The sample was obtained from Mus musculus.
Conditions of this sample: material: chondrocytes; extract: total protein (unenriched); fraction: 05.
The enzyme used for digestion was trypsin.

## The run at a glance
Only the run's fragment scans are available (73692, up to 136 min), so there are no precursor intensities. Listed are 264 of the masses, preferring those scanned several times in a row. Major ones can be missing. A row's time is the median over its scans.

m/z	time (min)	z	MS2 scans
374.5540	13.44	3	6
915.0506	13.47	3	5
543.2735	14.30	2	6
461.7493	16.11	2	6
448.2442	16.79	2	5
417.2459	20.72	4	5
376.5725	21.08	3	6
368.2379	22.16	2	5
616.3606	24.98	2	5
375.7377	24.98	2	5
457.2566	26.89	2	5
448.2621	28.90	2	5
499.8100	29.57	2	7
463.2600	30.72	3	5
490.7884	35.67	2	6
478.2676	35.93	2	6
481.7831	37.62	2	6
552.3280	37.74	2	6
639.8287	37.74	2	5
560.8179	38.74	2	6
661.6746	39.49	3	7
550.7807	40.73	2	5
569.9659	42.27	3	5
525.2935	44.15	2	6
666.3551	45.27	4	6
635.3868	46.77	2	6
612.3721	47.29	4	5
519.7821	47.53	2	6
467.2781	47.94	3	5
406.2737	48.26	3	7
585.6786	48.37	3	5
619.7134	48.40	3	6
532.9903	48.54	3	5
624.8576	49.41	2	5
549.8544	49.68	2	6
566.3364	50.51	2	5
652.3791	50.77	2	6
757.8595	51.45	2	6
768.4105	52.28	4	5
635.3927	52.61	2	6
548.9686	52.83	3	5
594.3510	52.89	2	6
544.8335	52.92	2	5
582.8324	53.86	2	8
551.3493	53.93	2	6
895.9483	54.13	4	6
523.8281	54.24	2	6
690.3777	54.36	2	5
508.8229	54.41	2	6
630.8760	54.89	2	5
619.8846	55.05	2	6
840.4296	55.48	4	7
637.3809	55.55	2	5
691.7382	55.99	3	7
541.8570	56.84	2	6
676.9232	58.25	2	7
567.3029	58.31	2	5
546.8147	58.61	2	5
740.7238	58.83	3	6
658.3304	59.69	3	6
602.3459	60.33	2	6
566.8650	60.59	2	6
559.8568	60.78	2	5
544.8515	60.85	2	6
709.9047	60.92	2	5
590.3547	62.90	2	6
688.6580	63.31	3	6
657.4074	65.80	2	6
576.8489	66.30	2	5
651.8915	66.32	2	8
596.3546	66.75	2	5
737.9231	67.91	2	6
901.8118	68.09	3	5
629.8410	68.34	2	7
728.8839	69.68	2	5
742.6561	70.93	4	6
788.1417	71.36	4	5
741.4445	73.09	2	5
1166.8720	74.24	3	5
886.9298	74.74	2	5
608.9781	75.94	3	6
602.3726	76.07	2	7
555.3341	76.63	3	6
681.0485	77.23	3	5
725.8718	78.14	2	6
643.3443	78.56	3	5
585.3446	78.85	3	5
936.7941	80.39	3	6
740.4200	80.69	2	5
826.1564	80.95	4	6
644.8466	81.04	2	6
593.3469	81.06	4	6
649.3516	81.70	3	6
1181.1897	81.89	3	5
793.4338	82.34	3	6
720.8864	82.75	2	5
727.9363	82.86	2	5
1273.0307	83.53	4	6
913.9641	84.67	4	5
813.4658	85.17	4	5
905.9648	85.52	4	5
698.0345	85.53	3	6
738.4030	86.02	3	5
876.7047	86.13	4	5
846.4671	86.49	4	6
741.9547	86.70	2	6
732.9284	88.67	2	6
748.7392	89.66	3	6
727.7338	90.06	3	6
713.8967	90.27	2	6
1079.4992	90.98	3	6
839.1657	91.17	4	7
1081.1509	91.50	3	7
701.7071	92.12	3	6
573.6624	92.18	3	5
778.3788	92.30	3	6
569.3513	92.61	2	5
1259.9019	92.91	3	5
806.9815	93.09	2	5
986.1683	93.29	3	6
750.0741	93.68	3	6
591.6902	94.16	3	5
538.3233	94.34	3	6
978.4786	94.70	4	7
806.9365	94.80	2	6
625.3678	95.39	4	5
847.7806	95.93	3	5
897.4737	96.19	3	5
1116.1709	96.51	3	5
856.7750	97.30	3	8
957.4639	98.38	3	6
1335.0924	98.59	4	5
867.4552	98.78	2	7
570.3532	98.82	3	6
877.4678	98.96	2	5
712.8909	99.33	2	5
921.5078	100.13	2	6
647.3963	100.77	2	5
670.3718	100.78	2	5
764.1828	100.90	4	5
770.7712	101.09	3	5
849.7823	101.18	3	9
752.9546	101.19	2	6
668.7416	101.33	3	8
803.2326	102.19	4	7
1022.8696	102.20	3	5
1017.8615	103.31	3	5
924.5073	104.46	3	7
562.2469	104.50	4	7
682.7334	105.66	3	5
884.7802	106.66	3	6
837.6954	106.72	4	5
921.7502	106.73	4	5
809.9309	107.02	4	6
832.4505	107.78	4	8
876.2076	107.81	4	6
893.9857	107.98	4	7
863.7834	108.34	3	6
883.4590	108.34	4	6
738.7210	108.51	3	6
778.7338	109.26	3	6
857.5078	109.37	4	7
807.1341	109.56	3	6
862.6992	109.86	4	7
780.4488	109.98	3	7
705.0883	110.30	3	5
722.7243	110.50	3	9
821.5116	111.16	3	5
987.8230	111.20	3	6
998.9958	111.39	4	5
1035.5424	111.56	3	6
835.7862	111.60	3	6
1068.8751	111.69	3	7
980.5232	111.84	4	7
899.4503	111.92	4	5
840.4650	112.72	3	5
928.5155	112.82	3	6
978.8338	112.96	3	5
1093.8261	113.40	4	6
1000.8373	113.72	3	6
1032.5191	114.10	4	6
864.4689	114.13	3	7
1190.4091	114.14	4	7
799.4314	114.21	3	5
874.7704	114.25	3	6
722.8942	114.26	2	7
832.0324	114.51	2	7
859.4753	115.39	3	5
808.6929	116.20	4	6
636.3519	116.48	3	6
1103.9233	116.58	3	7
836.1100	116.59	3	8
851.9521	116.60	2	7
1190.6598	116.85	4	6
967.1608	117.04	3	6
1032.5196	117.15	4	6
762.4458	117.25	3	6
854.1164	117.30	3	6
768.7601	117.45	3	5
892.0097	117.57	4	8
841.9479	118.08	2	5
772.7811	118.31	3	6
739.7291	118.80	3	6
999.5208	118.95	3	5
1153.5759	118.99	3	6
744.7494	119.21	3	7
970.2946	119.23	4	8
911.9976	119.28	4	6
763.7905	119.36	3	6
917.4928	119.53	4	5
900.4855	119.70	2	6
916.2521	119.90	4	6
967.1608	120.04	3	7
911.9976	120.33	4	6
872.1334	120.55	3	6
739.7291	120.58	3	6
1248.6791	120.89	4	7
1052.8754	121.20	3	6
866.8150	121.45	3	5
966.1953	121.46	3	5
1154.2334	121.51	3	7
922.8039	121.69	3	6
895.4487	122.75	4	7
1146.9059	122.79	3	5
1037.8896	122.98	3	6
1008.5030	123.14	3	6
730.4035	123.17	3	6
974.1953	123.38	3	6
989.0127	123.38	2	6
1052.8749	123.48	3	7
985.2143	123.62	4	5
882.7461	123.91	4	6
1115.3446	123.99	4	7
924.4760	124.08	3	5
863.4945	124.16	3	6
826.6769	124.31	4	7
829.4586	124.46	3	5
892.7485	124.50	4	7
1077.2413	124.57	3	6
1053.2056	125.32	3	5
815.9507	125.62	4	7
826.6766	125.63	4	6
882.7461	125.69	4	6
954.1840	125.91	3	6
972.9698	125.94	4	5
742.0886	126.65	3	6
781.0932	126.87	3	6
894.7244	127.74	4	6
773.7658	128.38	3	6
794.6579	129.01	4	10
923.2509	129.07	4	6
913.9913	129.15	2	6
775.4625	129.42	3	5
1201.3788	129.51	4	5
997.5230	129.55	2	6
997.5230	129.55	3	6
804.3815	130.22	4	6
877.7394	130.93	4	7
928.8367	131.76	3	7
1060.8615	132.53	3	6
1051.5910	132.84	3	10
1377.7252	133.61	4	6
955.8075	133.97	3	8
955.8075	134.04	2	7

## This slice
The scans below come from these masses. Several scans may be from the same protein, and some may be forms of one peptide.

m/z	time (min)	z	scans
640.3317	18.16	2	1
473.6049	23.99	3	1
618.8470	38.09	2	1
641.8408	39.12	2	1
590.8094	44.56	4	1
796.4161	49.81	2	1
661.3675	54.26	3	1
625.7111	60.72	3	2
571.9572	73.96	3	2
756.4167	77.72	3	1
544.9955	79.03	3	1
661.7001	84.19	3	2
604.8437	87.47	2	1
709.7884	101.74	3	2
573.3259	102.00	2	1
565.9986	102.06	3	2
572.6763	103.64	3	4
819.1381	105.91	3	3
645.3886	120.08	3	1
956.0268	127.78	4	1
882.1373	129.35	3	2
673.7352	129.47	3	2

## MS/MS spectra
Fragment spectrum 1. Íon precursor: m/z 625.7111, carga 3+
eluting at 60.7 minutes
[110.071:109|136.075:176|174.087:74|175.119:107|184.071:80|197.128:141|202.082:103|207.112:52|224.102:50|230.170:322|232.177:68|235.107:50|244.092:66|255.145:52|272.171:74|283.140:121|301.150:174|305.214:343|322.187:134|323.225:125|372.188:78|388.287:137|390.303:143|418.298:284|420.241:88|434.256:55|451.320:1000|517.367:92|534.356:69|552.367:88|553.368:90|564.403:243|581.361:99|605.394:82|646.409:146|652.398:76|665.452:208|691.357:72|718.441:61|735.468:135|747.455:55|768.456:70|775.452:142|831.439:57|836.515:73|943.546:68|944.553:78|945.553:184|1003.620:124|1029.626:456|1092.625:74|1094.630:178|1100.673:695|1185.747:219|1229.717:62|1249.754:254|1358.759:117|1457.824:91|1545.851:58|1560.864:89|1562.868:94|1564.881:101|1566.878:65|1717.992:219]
Annotated peaks: 175.12 y(1), 272.17 y(2), 1003.62 y(6), 1100.67 y(7), 1229.72 y(8), 1358.76 y(9), 1457.82 y(10), 418.30 b(1), 517.37 b(2), 646.41 b(3), 775.45 b(4), 255.15 y(2)-NH3, 390.30 a(1), 747.46 a(4), 305.21 tag ion
Likeliest peptide: [TMTpro]-LVEEPPTTK[TMTpro]PR
Est. probability: 0.99
Competing matches: none
Source protein: Ras-related protein Rab-32 (Rab32, Q9CZE3)

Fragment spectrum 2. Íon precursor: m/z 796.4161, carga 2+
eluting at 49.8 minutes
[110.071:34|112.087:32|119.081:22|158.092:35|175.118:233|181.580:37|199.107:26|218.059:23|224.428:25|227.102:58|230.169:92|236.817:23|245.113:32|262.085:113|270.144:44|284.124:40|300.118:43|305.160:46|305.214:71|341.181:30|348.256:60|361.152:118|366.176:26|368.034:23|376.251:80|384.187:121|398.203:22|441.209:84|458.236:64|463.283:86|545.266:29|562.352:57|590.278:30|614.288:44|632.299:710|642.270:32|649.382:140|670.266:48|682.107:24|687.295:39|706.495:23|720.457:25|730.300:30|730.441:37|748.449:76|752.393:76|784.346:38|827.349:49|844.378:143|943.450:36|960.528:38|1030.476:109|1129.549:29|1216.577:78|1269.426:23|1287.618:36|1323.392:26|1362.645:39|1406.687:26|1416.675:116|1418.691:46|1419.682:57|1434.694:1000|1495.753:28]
Annotated peaks: 175.12 y(1), 458.24 y(4), 545.27 y(5), 632.30 y(6), 844.38 y(8), 943.45 y(9), 1030.48 y(10), 1129.55 y(11), 1216.58 y(12), 376.25 b(1), 463.28 b(2), 562.35 b(3), 649.38 b(4), 748.45 b(5), 960.53 b(7), 158.09 y(1)-NH3, 384.19 y(3)-NH3, 441.21 y(4)-NH3, 614.29 y(6)-H2O, 730.30 y(7)-NH3, 827.35 y(8)-NH3, 730.44 b(5)-H2O, 348.26 a(1), 720.46 a(5), 199.11 internal PE-CO, 227.10 internal PE, 284.12 internal GPE, 300.12 internal PDS, 112.09 immonium R-NH3, 305.21 tag ion
Likeliest peptide: [TMTpro]-ASVSVPDSSGPER
Est. probability: 0.99
Competing matches: none
Source protein: Heterogeneous nuclear ribonucleoprotein K (Hnrnpk, P61979)

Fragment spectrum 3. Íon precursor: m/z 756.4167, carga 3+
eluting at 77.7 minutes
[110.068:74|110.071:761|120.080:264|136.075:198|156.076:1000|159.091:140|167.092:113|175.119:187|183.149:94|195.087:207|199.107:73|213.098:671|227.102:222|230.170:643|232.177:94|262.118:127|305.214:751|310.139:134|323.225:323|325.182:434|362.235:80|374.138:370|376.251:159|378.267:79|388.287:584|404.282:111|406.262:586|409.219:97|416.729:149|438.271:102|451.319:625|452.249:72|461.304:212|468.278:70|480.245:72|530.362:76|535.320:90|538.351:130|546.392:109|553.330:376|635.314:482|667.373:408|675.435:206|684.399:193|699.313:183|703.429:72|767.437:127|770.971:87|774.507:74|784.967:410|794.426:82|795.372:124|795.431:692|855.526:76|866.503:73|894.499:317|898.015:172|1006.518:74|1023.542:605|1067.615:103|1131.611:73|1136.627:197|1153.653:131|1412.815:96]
Annotated peaks: 156.08 y(1), 213.10 y(2), 699.31 y(6), 1131.61 y(7), 406.26 b(1), 553.33 b(2), 667.37 b(3), 795.43 b(4), 894.50 b(5), 1023.54 b(6), 1136.63 b(7), 784.97 b(8) 2+, 898.02 b(10) 2+, 195.09 y(2)-H2O, 409.22 y(4)-CH4SO, 635.31 y(6)-CH4SO, 1067.62 y(7)-CH4SO, 535.32 b(2)-H2O, 1006.52 b(6)-NH3, 378.27 a(1), 767.44 a(4), 866.50 a(5), 199.11 internal PE-CO, 227.10 internal PE, 262.12 internal FN, 374.14 internal PEM[Oxidation], 530.36 internal K[TMTpro]P, 546.39 internal IK[TMTpro], 675.44 internal EIK[TMTpro], 774.51 internal VEIK[TMTpro], 110.07 immonium H, 120.08 immonium F, 305.21 tag ion
Likeliest peptide: [TMTpro]-TFNQVEIK[TMTpro]PEM[Oxidation]IGH
Est. probability: 0.95
Competing matches: none
Source protein: Small ribosomal subunit protein uS19 (Rps15, P62843)

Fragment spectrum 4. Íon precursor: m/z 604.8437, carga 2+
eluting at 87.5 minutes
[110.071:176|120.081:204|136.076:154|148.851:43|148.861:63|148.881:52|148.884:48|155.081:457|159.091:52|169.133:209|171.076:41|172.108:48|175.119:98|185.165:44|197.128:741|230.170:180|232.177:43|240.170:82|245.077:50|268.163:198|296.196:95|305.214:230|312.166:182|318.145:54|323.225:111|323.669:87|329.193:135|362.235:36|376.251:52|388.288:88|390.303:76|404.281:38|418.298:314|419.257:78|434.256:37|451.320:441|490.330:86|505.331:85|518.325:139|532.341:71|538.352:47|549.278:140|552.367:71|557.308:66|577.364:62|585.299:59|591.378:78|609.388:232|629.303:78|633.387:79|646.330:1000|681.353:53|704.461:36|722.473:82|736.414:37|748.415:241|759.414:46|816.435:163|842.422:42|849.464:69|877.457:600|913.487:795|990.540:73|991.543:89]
Annotated peaks: no ion series assigned
Likeliest peptide: not identified

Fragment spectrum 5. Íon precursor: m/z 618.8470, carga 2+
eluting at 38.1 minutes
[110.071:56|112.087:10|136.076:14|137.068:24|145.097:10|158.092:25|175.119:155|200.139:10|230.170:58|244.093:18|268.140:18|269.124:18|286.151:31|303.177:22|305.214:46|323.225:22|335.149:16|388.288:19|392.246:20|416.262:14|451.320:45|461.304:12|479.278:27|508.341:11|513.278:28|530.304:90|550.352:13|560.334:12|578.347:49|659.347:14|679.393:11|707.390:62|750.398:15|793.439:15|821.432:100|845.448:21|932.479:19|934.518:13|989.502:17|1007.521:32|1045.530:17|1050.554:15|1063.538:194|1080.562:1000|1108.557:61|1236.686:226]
Annotated peaks: 175.12 y(1), 303.18 y(2), 416.26 y(3), 530.30 y(4), 659.35 y(5), 845.45 y(7), 392.25 b(1), 479.28 b(2), 578.35 b(3), 707.39 b(4), 821.43 b(5), 934.52 b(6), 158.09 y(1)-NH3, 286.15 y(2)-NH3, 513.28 y(4)-NH3, 560.33 b(3)-H2O, 550.35 a(3), 679.39 a(4), 793.44 a(5), 1236.69 prec, 112.09 immonium R-NH3, 305.21 tag ion
Likeliest peptide: [TMTpro]-SSVENIQR
Est. probability: 0.99
Competing matches: none
Source protein: Junction plakoglobin (Jup, Q02257)

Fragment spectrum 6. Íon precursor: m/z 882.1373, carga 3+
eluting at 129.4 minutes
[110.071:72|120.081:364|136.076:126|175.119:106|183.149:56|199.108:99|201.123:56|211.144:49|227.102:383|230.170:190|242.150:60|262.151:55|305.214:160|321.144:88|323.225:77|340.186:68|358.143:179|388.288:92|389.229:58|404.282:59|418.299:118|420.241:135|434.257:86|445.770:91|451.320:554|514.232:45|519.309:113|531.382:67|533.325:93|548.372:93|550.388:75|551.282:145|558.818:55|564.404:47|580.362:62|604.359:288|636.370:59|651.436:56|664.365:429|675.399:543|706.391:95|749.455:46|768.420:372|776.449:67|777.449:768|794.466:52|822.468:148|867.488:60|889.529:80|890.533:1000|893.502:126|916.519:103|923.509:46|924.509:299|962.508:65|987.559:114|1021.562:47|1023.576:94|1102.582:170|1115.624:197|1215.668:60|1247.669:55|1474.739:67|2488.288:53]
Annotated peaks: 451.32 y(1), 768.42 y(4), 867.49 y(5), 924.51 y(6), 1023.58 y(7), 420.24 b(1), 551.28 b(2), 664.37 b(3), 777.45 b(4), 890.53 b(5), 1247.67 b(8), 636.37 a(3), 749.46 a(4), 183.15 internal LP-CO, 199.11 internal PE-CO, 211.14 internal LP, 227.10 internal PE, 340.19 internal LPE, 358.14 internal PEM, 514.23 internal PEMVG, 136.08 immonium Y, 305.21 tag ion
Likeliest peptide: [TMTpro]-DMIILPEMVGSMVGVYN[Ammonia-loss]GK[TMTpro]
Est. probability: 0.70
Competing matches: none
Source protein: Small ribosomal subunit protein uS19 (Rps15, P62843), if the peptide is right

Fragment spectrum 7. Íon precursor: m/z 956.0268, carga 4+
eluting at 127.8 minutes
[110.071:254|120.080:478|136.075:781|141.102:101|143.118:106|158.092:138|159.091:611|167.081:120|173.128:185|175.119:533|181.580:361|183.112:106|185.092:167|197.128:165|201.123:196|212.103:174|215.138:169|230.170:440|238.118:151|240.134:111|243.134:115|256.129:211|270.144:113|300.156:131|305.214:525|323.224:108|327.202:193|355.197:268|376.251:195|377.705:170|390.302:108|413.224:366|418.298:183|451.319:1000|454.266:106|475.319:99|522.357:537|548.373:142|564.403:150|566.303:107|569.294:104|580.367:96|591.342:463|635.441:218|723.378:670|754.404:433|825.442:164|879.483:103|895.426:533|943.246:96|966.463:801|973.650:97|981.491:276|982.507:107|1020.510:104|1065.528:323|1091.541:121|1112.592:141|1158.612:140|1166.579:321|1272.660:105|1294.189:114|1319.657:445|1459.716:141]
Annotated peaks: 451.32 y(1), 522.36 y(2), 635.44 y(3), 376.25 b(1), 591.34 b(4), 754.40 b(5), 825.44 b(6), 1112.59 b(9), 1158.61 b(21) 2+, 1272.66 b(23) 2+, 981.49 b(8)-H2O, 238.12 internal PSA-H2O, 256.13 internal PSA, 300.16 internal VEA, 566.30 internal PSAGPR, 136.08 immonium Y, 305.21 tag ion
Likeliest peptide: [TMTpro]-AASGYASSLLPSAGPRPEVEALDASLEELLAK[TMTpro]
Est. probability: 0.90
Competing matches: none
Source protein: Biogenesis of lysosome-related organelles complex 1 subunit 4 (Bloc1s4, Q8VED2)

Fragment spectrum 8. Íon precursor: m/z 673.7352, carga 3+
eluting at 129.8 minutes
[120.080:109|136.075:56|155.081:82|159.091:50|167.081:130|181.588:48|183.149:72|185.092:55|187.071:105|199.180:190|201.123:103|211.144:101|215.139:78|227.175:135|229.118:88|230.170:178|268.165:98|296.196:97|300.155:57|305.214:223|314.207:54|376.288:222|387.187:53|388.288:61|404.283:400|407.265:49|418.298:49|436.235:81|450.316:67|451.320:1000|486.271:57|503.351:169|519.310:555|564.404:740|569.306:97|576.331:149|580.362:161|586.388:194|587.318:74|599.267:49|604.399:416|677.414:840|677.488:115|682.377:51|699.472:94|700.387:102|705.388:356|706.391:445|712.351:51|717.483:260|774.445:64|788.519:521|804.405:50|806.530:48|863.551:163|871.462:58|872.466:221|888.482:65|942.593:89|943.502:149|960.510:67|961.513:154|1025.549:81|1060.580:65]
Annotated peaks: 451.32 y(1), 564.40 y(2), 677.49 y(3), 806.53 y(4), 863.55 y(5), 227.18 b(2), 314.21 b(3), 700.39 b(7), 788.52 y(4)-H2O, 296.20 b(3)-H2O, 682.38 b(7)-H2O, 1025.55 b(10)-H2O, 199.18 a(2), 300.16 internal ADI, 387.19 internal ISAD, 305.21 tag ion
Likeliest peptide: ILSISADIETIGEILK[TMTpro]
Est. probability: 0.99
Competing matches: none
Source protein: Heterogeneous nuclear ribonucleoprotein K (Hnrnpk, P61979)

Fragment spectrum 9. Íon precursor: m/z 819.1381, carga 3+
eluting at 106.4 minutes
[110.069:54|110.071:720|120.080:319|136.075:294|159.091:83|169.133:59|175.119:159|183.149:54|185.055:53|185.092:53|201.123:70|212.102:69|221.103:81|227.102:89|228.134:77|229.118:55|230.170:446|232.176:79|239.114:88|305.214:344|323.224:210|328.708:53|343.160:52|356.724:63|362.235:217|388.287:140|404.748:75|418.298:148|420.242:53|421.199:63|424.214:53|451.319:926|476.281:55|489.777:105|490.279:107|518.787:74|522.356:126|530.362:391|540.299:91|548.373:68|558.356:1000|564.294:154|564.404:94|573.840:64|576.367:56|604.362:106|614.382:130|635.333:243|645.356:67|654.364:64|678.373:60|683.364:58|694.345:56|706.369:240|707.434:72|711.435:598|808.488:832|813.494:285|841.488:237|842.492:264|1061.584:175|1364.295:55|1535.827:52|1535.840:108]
Annotated peaks: 451.32 y(1), 614.38 y(2), 711.44 y(3), 808.49 y(4), 404.75 y(4) 2+, 362.24 b(1), 558.36 b(3), 841.49 b(5), 489.78 b(6) 2+, 540.30 b(7) 2+, 1061.58 b(7)-H2O, 645.36 b(9)-NH3 2+, 530.36 a(3), 813.49 a(5), 201.12 internal LD-CO, 221.10 internal HT-H2O, 228.13 internal IN, 229.12 internal LD, 239.11 internal HT, 343.16 internal NLD, 421.20 internal PWH, 635.33 internal PWHTI, 110.07 immonium H, 136.08 immonium Y, 159.09 immonium W, 305.21 tag ion, 490.28 b(6) 2+ isotope
Likeliest peptide: [TMTpro]-GPVPWHTINLDLPPYK[TMTpro]
Est. probability: 0.99
Competing matches: none
Source protein: Acid ceramidase (Asah1, Q9WV54)

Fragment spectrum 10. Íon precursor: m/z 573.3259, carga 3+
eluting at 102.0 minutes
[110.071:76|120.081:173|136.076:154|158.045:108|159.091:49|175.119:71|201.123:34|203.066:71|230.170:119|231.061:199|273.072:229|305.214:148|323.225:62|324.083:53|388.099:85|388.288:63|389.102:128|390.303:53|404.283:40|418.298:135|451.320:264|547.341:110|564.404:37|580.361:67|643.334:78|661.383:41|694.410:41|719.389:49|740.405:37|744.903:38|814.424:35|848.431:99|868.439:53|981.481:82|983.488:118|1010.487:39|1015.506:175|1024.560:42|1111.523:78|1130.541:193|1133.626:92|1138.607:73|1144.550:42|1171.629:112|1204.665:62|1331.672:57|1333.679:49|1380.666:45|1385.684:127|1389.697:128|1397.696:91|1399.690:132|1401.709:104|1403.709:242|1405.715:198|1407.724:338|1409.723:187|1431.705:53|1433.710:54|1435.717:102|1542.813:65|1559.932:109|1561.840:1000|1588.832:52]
Annotated peaks: 451.32 y(1), 580.36 y(2), 814.42 y(4), 1024.56 y(6), 1171.63 y(7), 418.30 b(1), 547.34 b(2), 694.41 b(3), 1138.61 b(7), 390.30 a(1), 120.08 immonium F, 305.21 tag ion
Likeliest peptide: [TMTpro]-IEFPLPDEK[TMTpro] + a sodium ion in place of a proton (+21.982 Da) (site open)
Est. probability: 0.90
Competing matches: none
Source protein: 26S proteasome regulatory subunit 4 (Psmc1, P62192)

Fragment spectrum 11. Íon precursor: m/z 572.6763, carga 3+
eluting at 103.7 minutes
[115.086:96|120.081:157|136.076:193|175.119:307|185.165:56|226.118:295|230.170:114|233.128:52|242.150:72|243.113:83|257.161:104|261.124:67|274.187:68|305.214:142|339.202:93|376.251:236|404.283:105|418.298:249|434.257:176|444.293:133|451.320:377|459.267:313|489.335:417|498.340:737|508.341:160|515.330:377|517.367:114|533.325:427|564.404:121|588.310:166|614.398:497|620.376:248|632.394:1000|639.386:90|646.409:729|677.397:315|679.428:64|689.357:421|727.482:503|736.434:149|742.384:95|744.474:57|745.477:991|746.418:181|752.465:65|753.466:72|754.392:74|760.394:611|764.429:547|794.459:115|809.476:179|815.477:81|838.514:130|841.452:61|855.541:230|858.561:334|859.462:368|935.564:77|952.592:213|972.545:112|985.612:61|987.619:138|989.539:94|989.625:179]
Annotated peaks: 175.12 y(1), 274.19 y(2), 444.29 y(4), 515.33 y(5), 614.40 y(6), 727.48 y(7), 855.54 y(8), 952.59 y(9), 376.25 b(1), 489.34 b(2), 620.38 b(3), 677.40 b(4), 764.43 b(5), 989.54 b(7), 257.16 y(2)-NH3, 838.51 y(8)-NH3, 935.56 y(9)-NH3, 746.42 b(5)-H2O, 736.43 a(5), 242.15 internal VAA, 339.20 internal PQL, 305.21 tag ion
Likeliest peptide: [TMTpro]-ALMGSPQLVAAVVR
Est. probability: 0.99
Competing matches: none
Source protein: Junction plakoglobin (Jup, Q02257)

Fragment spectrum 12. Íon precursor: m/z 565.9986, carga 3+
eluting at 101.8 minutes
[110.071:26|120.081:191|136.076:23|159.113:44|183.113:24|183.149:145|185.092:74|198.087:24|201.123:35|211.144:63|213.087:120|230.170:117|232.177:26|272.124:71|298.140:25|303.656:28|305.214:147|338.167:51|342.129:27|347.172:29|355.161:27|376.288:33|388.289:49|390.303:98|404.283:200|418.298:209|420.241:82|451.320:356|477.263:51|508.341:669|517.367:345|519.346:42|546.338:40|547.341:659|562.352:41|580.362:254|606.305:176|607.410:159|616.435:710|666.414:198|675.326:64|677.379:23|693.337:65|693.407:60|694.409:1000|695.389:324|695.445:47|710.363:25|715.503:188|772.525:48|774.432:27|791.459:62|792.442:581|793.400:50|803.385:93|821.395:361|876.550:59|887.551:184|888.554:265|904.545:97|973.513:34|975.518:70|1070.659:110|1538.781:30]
Compared with scan 10, this peptide measures about 21.98 Da lighter. The peaks in common include that scan's b(1), b(2), b(3), y(1) and y(2). Moved by the same mass: scan 10's y(4) to 792.44.
Annotated peaks: 451.32 y(1), 580.36 y(2), 695.39 y(3), 792.44 y(4), 418.30 b(1), 547.34 b(2), 694.41 b(3), 791.46 b(4), 904.55 b(5), 562.35 y(2)-H2O, 677.38 y(3)-H2O, 774.43 y(4)-H2O, 390.30 a(1), 519.35 a(2), 666.41 a(3), 876.55 a(5), 183.15 internal PL-CO, 185.09 internal PD-CO, 211.14 internal PL, 213.09 internal PD, 342.13 internal PDE, 120.08 immonium F, 305.21 tag ion
Likeliest peptide: [TMTpro]-IEFPLPDEK[TMTpro]
Est. probability: 0.99
Competing matches: none
Source protein: 26S proteasome regulatory subunit 4 (Psmc1, P62192)
Further peaks fit a co-eluting peptide: [TMTpro]-VIVVGDLSVGK[TMTpro] (3+, m/z 565.36): 508.34 y(2), 517.37 b(2), 607.41 y(3), 616.44 b(3), 715.50 b(4), 772.53 b(5), 887.55 b(6)

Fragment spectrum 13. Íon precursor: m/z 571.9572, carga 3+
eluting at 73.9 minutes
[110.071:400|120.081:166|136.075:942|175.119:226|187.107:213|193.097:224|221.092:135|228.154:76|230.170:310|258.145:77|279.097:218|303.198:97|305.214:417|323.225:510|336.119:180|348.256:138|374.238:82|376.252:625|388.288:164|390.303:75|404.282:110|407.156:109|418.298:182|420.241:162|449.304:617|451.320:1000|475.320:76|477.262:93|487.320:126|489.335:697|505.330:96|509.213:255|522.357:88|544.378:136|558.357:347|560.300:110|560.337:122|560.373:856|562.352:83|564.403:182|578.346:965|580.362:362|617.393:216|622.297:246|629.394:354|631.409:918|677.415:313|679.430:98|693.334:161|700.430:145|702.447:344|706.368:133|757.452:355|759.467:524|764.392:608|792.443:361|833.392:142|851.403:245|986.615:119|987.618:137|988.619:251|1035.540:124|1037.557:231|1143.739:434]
Annotated peaks: 175.12 y(1), 509.21 y(4), 622.30 y(5), 693.33 y(6), 851.40 y(8), 376.25 b(1), 489.34 b(2), 764.39 b(4), 833.39 y(8)-H2O, 348.26 a(1), 305.21 tag ion
Likeliest peptide: [TMTpro]-ALC[Carbamidomethyl]DVGTAISC[Carbamidomethyl]SR
Est. probability: 0.99
Competing matches: none
Source protein: Vitamin K epoxide reductase complex subunit 1 (Vkorc1, Q9CRC0)

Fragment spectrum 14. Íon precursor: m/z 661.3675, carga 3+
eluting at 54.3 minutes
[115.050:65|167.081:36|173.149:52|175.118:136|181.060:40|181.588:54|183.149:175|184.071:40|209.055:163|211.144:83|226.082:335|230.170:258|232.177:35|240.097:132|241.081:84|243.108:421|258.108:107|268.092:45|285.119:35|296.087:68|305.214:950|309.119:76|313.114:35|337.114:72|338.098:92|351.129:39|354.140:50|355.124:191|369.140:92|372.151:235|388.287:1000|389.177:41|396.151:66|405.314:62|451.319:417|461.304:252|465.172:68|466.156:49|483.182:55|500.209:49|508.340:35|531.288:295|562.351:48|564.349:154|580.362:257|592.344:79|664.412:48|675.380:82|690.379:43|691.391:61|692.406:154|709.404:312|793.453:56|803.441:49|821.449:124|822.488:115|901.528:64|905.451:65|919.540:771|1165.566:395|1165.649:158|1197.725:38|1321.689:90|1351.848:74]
Annotated peaks: 451.32 y(1), 580.36 y(2), 709.40 y(3), 822.49 y(4), 919.54 y(5), 1351.85 y(6), 243.11 b(2), 372.15 b(3), 500.21 b(4), 562.35 y(2)-H2O, 691.39 y(3)-H2O, 901.53 y(5)-H2O, 226.08 b(2)-NH3, 354.14 b(3)-H2O, 355.12 b(3)-NH3, 483.18 b(4)-NH3, 692.41 internal QMK[TMTpro], 821.45 internal EQMK[TMTpro], 305.21 tag ion
Likeliest peptide: NQEQMK[TMTpro]PLEEK[TMTpro]
Est. probability: 0.99
Competing matches: none
Source protein: 26S proteasome regulatory subunit 4 (Psmc1, P62192)

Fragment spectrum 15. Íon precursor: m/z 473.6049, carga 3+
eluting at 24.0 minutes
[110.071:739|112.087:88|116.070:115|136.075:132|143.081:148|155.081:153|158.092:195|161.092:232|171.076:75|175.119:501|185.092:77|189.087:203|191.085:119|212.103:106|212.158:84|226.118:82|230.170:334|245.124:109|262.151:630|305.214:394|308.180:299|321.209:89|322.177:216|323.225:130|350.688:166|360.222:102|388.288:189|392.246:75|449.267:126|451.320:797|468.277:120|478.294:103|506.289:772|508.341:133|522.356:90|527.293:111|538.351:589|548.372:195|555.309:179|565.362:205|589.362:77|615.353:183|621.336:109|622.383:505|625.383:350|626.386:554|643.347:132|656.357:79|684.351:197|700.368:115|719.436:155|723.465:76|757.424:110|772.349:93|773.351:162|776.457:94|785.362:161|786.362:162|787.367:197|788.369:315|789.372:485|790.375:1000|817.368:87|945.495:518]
Annotated peaks: 451.32 y(1), 508.34 y(2), 565.36 y(3), 622.38 y(4), 719.44 y(5), 360.22 y(5) 2+, 776.46 y(6), 392.25 b(1), 449.27 b(2), 506.29 b(3), 643.35 b(4), 322.18 b(4) 2+, 700.37 b(5), 350.69 b(5) 2+, 478.29 a(3), 615.35 a(4), 212.10 internal GPG, 110.07 immonium H, 305.21 tag ion
Likeliest peptide: [TMTpro]-SGGHGPGGGK[TMTpro]
Est. probability: 0.99
Competing matches: none
Source protein: 26S proteasome regulatory subunit 4 (Psmc1, P62192)

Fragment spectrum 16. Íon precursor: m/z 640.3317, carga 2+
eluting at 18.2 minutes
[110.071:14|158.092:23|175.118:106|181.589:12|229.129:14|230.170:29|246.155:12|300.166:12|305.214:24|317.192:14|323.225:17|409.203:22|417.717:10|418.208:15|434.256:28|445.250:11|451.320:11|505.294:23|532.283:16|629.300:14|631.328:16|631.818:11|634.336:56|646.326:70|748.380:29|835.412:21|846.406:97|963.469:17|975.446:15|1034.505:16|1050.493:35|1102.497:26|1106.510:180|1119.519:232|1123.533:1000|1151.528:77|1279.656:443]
Annotated peaks: 175.12 y(1), 246.16 y(2), 317.19 y(3), 445.25 y(4), 532.28 y(5), 646.33 y(6), 846.41 y(8), 434.26 b(1), 505.29 b(2), 634.34 b(3), 748.38 b(4), 835.41 b(5), 963.47 b(6), 1034.51 b(7), 158.09 y(1)-NH3, 229.13 y(2)-NH3, 300.17 y(3)-NH3, 629.30 y(6)-NH3, 631.33 prec-H2O 2+, 631.82 prec-NH3 2+, 1279.66 prec, 305.21 tag ion
Likeliest peptide: [TMTpro]-EAENSQAAR
Est. probability: 0.99
Competing matches: none
Source protein: Protein FAM204A (Fam204a, Q8C6C7)

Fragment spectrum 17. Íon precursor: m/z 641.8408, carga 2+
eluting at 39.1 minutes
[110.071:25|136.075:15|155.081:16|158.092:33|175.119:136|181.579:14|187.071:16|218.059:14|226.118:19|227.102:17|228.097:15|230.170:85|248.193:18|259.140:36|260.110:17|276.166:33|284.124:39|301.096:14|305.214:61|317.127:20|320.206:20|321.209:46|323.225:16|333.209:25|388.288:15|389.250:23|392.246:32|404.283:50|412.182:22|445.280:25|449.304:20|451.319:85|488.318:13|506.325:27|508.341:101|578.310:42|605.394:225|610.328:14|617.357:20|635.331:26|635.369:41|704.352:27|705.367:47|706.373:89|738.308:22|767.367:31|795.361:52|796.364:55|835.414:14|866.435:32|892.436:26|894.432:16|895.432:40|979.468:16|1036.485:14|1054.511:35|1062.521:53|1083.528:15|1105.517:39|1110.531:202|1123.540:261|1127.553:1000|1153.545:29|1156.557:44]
Annotated peaks: 175.12 y(1), 276.17 y(2), 389.25 y(3), 488.32 y(4), 705.37 y(6), 392.25 b(1), 578.31 b(3), 635.33 b(4), 795.36 b(5), 894.43 b(6), 158.09 y(1)-NH3, 259.14 y(2)-NH3, 767.37 a(5), 866.44 a(6), 305.21 tag ion
Likeliest peptide: [TMTpro]-SGEGC[Carbamidomethyl]VITR
Est. probability: 0.90
Competing matches: none
Source protein: Acid ceramidase (Asah1, Q9WV54)

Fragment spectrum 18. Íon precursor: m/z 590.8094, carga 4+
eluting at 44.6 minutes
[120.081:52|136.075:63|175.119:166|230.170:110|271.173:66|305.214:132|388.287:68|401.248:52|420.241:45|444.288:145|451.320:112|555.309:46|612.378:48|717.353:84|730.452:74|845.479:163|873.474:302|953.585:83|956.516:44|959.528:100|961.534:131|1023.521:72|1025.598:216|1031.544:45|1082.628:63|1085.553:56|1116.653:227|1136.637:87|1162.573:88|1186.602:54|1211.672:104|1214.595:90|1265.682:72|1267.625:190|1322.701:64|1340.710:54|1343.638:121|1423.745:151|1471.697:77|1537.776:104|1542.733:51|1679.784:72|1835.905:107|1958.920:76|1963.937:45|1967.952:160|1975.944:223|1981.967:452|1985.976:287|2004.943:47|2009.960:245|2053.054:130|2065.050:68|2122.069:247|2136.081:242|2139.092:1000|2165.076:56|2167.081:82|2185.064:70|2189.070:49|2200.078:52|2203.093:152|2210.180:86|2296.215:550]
Annotated peaks: 175.12 y(1), 953.59 y(5), 1082.63 y(6), 1211.67 y(7), 1340.71 y(8), 873.47 b(5), 1322.70 y(8)-H2O, 1423.75 y(9)-CH4SO, 1835.91 y(13)-CH4SO, 271.17 b(2)-NH3 2+, 612.38 b(3)-NH3, 956.52 b(6)-CH4SO, 1085.55 b(7)-CH4SO, 1214.60 b(8)-CH4SO, 1343.64 b(9)-CH4SO, 1471.70 b(10)-CH4SO, 1542.73 b(11)-CH4SO, 845.48 a(5), 120.08 immonium F, 305.21 tag ion
Likeliest peptide: [TMTpro]-RPAEDM[Oxidation]EEEQAFK[TMTpro]R
Est. probability: 0.90
Competing matches: none
Source protein: Heterogeneous nuclear ribonucleoprotein K (Hnrnpk, P61979)

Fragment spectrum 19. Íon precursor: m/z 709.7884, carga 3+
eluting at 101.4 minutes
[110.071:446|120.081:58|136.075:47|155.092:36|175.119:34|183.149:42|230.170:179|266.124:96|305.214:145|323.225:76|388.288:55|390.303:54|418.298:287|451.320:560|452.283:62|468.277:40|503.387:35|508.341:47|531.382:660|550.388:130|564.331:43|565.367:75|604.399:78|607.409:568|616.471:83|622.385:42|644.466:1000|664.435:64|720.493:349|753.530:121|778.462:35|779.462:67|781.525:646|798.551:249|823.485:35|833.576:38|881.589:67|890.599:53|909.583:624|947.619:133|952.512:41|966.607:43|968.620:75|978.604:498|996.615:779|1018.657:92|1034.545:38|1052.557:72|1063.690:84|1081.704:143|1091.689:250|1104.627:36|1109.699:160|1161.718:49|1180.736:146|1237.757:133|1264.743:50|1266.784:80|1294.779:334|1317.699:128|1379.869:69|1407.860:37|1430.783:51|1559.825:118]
Annotated peaks: 451.32 y(1), 550.39 y(2), 607.41 y(3), 720.49 y(4), 833.58 y(5), 890.60 y(6), 947.62 y(7), 1018.66 y(8), 418.30 b(1), 531.38 b(2), 644.47 b(3), 781.53 b(4), 909.58 b(5), 996.62 b(6), 1109.70 b(7), 1180.74 b(8), 1237.76 b(9), 1294.78 b(10), 1407.86 b(11), 978.60 b(6)-H2O, 1091.69 b(7)-H2O, 390.30 a(1), 503.39 a(2), 616.47 a(3), 753.53 a(4), 881.59 a(5), 968.62 a(6), 1081.70 a(7), 1266.78 a(10), 1379.87 a(11), 266.12 internal HQ, 110.07 immonium H, 305.21 tag ion
Likeliest peptide: [TMTpro]-LLIHQSLAGGIIGVK[TMTpro]
Est. probability: 0.99
Competing matches: none
Source protein: Heterogeneous nuclear ribonucleoprotein K (Hnrnpk, P61979)

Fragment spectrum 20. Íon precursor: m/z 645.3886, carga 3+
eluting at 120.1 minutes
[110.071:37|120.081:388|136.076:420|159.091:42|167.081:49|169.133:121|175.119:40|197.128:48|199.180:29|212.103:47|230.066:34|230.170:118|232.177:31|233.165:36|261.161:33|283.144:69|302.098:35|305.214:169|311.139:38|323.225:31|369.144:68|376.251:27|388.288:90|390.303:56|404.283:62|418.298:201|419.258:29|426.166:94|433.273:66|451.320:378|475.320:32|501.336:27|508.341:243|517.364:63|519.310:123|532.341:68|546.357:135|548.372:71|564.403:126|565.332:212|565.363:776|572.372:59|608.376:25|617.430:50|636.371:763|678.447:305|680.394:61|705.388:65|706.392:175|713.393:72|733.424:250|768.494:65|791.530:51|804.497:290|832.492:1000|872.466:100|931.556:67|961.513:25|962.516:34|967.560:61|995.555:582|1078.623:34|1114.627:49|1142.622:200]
Annotated peaks: 451.32 y(1), 508.34 y(2), 565.36 y(3), 678.45 y(4), 791.53 y(5), 418.30 b(1), 565.33 b(2), 636.37 b(3), 733.42 b(4), 832.49 b(5), 995.56 b(6), 1142.62 b(7), 501.34 b(2)-CH4SO, 572.37 b(3)-CH4SO, 768.49 b(5)-CH4SO, 931.56 b(6)-CH4SO, 1078.62 b(7)-CH4SO, 390.30 a(1), 608.38 a(3), 804.50 a(5), 967.56 a(6), 1114.63 a(7), 169.13 internal PV-CO, 197.13 internal PV, 233.17 internal FI-CO, 261.16 internal FI, 283.14 internal YF-CO, 311.14 internal YF, 120.08 immonium F, 136.08 immonium Y, 305.21 tag ion
Likeliest peptide: [TMTpro]-IM[Oxidation]APVYFILGGK[TMTpro] selected as M+1
Est. probability: 0.99
Competing matches: none
Source protein: Acid ceramidase (Asah1, Q9WV54)

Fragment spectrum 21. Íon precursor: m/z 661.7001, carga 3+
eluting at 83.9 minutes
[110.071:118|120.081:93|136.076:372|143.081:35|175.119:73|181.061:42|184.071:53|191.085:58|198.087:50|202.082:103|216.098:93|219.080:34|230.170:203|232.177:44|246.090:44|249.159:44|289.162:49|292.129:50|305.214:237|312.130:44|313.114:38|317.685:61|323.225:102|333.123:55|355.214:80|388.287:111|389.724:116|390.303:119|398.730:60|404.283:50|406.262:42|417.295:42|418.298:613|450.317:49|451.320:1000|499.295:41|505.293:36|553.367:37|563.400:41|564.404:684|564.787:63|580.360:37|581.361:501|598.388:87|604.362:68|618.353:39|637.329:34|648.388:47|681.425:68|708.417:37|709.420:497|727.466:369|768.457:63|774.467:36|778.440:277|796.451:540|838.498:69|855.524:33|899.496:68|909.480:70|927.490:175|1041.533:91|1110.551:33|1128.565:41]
Annotated peaks: 451.32 y(1), 564.40 y(2), 727.47 y(3), 855.52 y(4), 418.30 b(1), 581.36 b(2), 709.42 b(3), 796.45 b(4), 927.49 b(5), 1041.53 b(6), 1128.57 b(7), 838.50 y(4)-NH3, 778.44 b(4)-H2O, 909.48 b(5)-H2O, 1110.55 b(7)-H2O, 390.30 a(1), 553.37 a(2), 681.43 a(3), 768.46 a(4), 899.50 a(5), 184.07 internal NS-H2O, 191.09 internal SM-CO, 198.09 internal QS-H2O, 202.08 internal NS, 216.10 internal QS, 219.08 internal SM, 246.09 internal MN, 292.13 internal YQ, 333.12 internal SMN, 136.08 immonium Y, 305.21 tag ion
Likeliest peptide: [TMTpro]-LYQSMNSQYLK[TMTpro]
Est. probability: 0.99
Competing matches: none
Source protein: Lysosomal protective protein (Ctsa, P16675)

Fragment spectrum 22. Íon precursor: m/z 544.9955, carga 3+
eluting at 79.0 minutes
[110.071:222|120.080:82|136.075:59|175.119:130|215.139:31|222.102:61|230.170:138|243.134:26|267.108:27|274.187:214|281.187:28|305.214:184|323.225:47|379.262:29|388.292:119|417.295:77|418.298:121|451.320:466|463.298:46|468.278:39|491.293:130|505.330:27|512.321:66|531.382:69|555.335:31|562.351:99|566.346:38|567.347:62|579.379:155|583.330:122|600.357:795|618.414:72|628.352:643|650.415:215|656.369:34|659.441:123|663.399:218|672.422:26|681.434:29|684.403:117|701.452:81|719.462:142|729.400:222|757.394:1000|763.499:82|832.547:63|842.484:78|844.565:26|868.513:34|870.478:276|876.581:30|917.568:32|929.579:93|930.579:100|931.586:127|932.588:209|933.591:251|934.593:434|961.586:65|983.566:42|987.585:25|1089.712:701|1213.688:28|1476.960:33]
Annotated peaks: 451.32 y(1), 579.38 y(2), 650.42 y(3), 763.50 y(4), 876.58 y(5), 491.29 b(1), 628.35 b(2), 757.39 b(3), 870.48 b(4), 983.57 b(5), 562.35 y(2)-NH3, 463.30 a(1), 600.36 a(2), 729.40 a(3), 842.48 a(4), 215.14 internal EL-CO, 243.13 internal EL, 267.11 internal HE, 110.07 immonium H, 305.21 tag ion
Likeliest peptide: [TMTpro]-WHELLAQK[TMTpro]
Est. probability: 0.99
Competing matches: none
Source protein: Acid ceramidase (Asah1, Q9WV54)
Further peaks fit a co-eluting peptide: [TMTpro]-LSLTLHPDK[TMTpro] (3+, m/z 544.67): 505.33 b(2), 566.35 y(2), 618.41 b(3), 663.40 y(3), 719.46 b(4), 832.55 b(5)

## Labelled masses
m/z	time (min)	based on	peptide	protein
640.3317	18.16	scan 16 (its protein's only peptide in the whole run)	[TMTpro]-EAENSQAAR	Fam204a (rests on one peptide)
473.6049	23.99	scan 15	[TMTpro]-SGGHGPGGGK[TMTpro]	Psmc1
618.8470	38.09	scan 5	[TMTpro]-SSVENIQR	Jup
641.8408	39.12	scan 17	[TMTpro]-SGEGC[Carbamidomethyl]VITR	Asah1
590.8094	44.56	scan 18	[TMTpro]-RPAEDM[Oxidation]EEEQAFK[TMTpro]R	Hnrnpk
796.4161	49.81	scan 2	[TMTpro]-ASVSVPDSSGPER	Hnrnpk
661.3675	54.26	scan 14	NQEQMK[TMTpro]PLEEK[TMTpro]	Psmc1
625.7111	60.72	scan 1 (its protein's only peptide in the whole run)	[TMTpro]-LVEEPPTTK[TMTpro]PR	Rab32 (rests on one peptide)
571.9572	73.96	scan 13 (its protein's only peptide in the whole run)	[TMTpro]-ALC[Carbamidomethyl]DVGTAISC[Carbamidomethyl]SR	Vkorc1 (rests on one peptide)
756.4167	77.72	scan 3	[TMTpro]-TFNQVEIK[TMTpro]PEM[Oxidation]IGH	Rps15
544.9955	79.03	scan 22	[TMTpro]-WHELLAQK[TMTpro]	Asah1
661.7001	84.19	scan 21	[TMTpro]-LYQSMNSQYLK[TMTpro]	Ctsa
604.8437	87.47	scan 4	unknown	-
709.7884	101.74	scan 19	[TMTpro]-LLIHQSLAGGIIGVK[TMTpro]	Hnrnpk
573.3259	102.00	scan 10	[TMTpro]-IEFPLPDEK[TMTpro] + a sodium ion in place of a proton (+21.982 Da) (site open)	Psmc1
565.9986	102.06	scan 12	[TMTpro]-IEFPLPDEK[TMTpro]	Psmc1
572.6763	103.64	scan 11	[TMTpro]-ALMGSPQLVAAVVR	Jup
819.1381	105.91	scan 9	[TMTpro]-GPVPWHTINLDLPPYK[TMTpro]	Asah1
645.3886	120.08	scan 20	[TMTpro]-IM[Oxidation]APVYFILGGK[TMTpro] selected as M+1	Asah1
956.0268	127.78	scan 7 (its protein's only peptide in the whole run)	[TMTpro]-AASGYASSLLPSAGPRPEVEALDASLEELLAK[TMTpro]	Bloc1s4 (rests on one peptide)
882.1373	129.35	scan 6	[TMTpro]-DMIILPEMVGSMVGVYN[Ammonia-loss]GK[TMTpro] (uncertain)	Rps15, if the peptide is right
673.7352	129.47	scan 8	ILSISADIETIGEILK[TMTpro]	Hnrnpk

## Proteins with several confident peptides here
- Scans 2, 8, 18 and 19: 4 peptides of Heterogeneous nuclear ribonucleoprotein K (Hnrnpk, P61979). These scans cover residues 22-35, 74-102 and 149-163 of its 463 residues.
- Scans 5 and 11: 2 peptides of Junction plakoglobin (Jup, Q02257). These scans cover residues 178-191 and 595-602 of its 745 residues.
- Scans 9, 17, 20 and 22: 4 peptides of Acid ceramidase (Asah1, Q9WV54). These scans cover residues 44-59, 61-68, 274-285 and 287-295 of its 394 residues.
- Scans 10, 12, 14 and 15: 3 peptides of 26S proteasome regulatory subunit 4 (Psmc1, P62192). These scans cover residues 6-15, 81-91 and 351-359 of its 440 residues.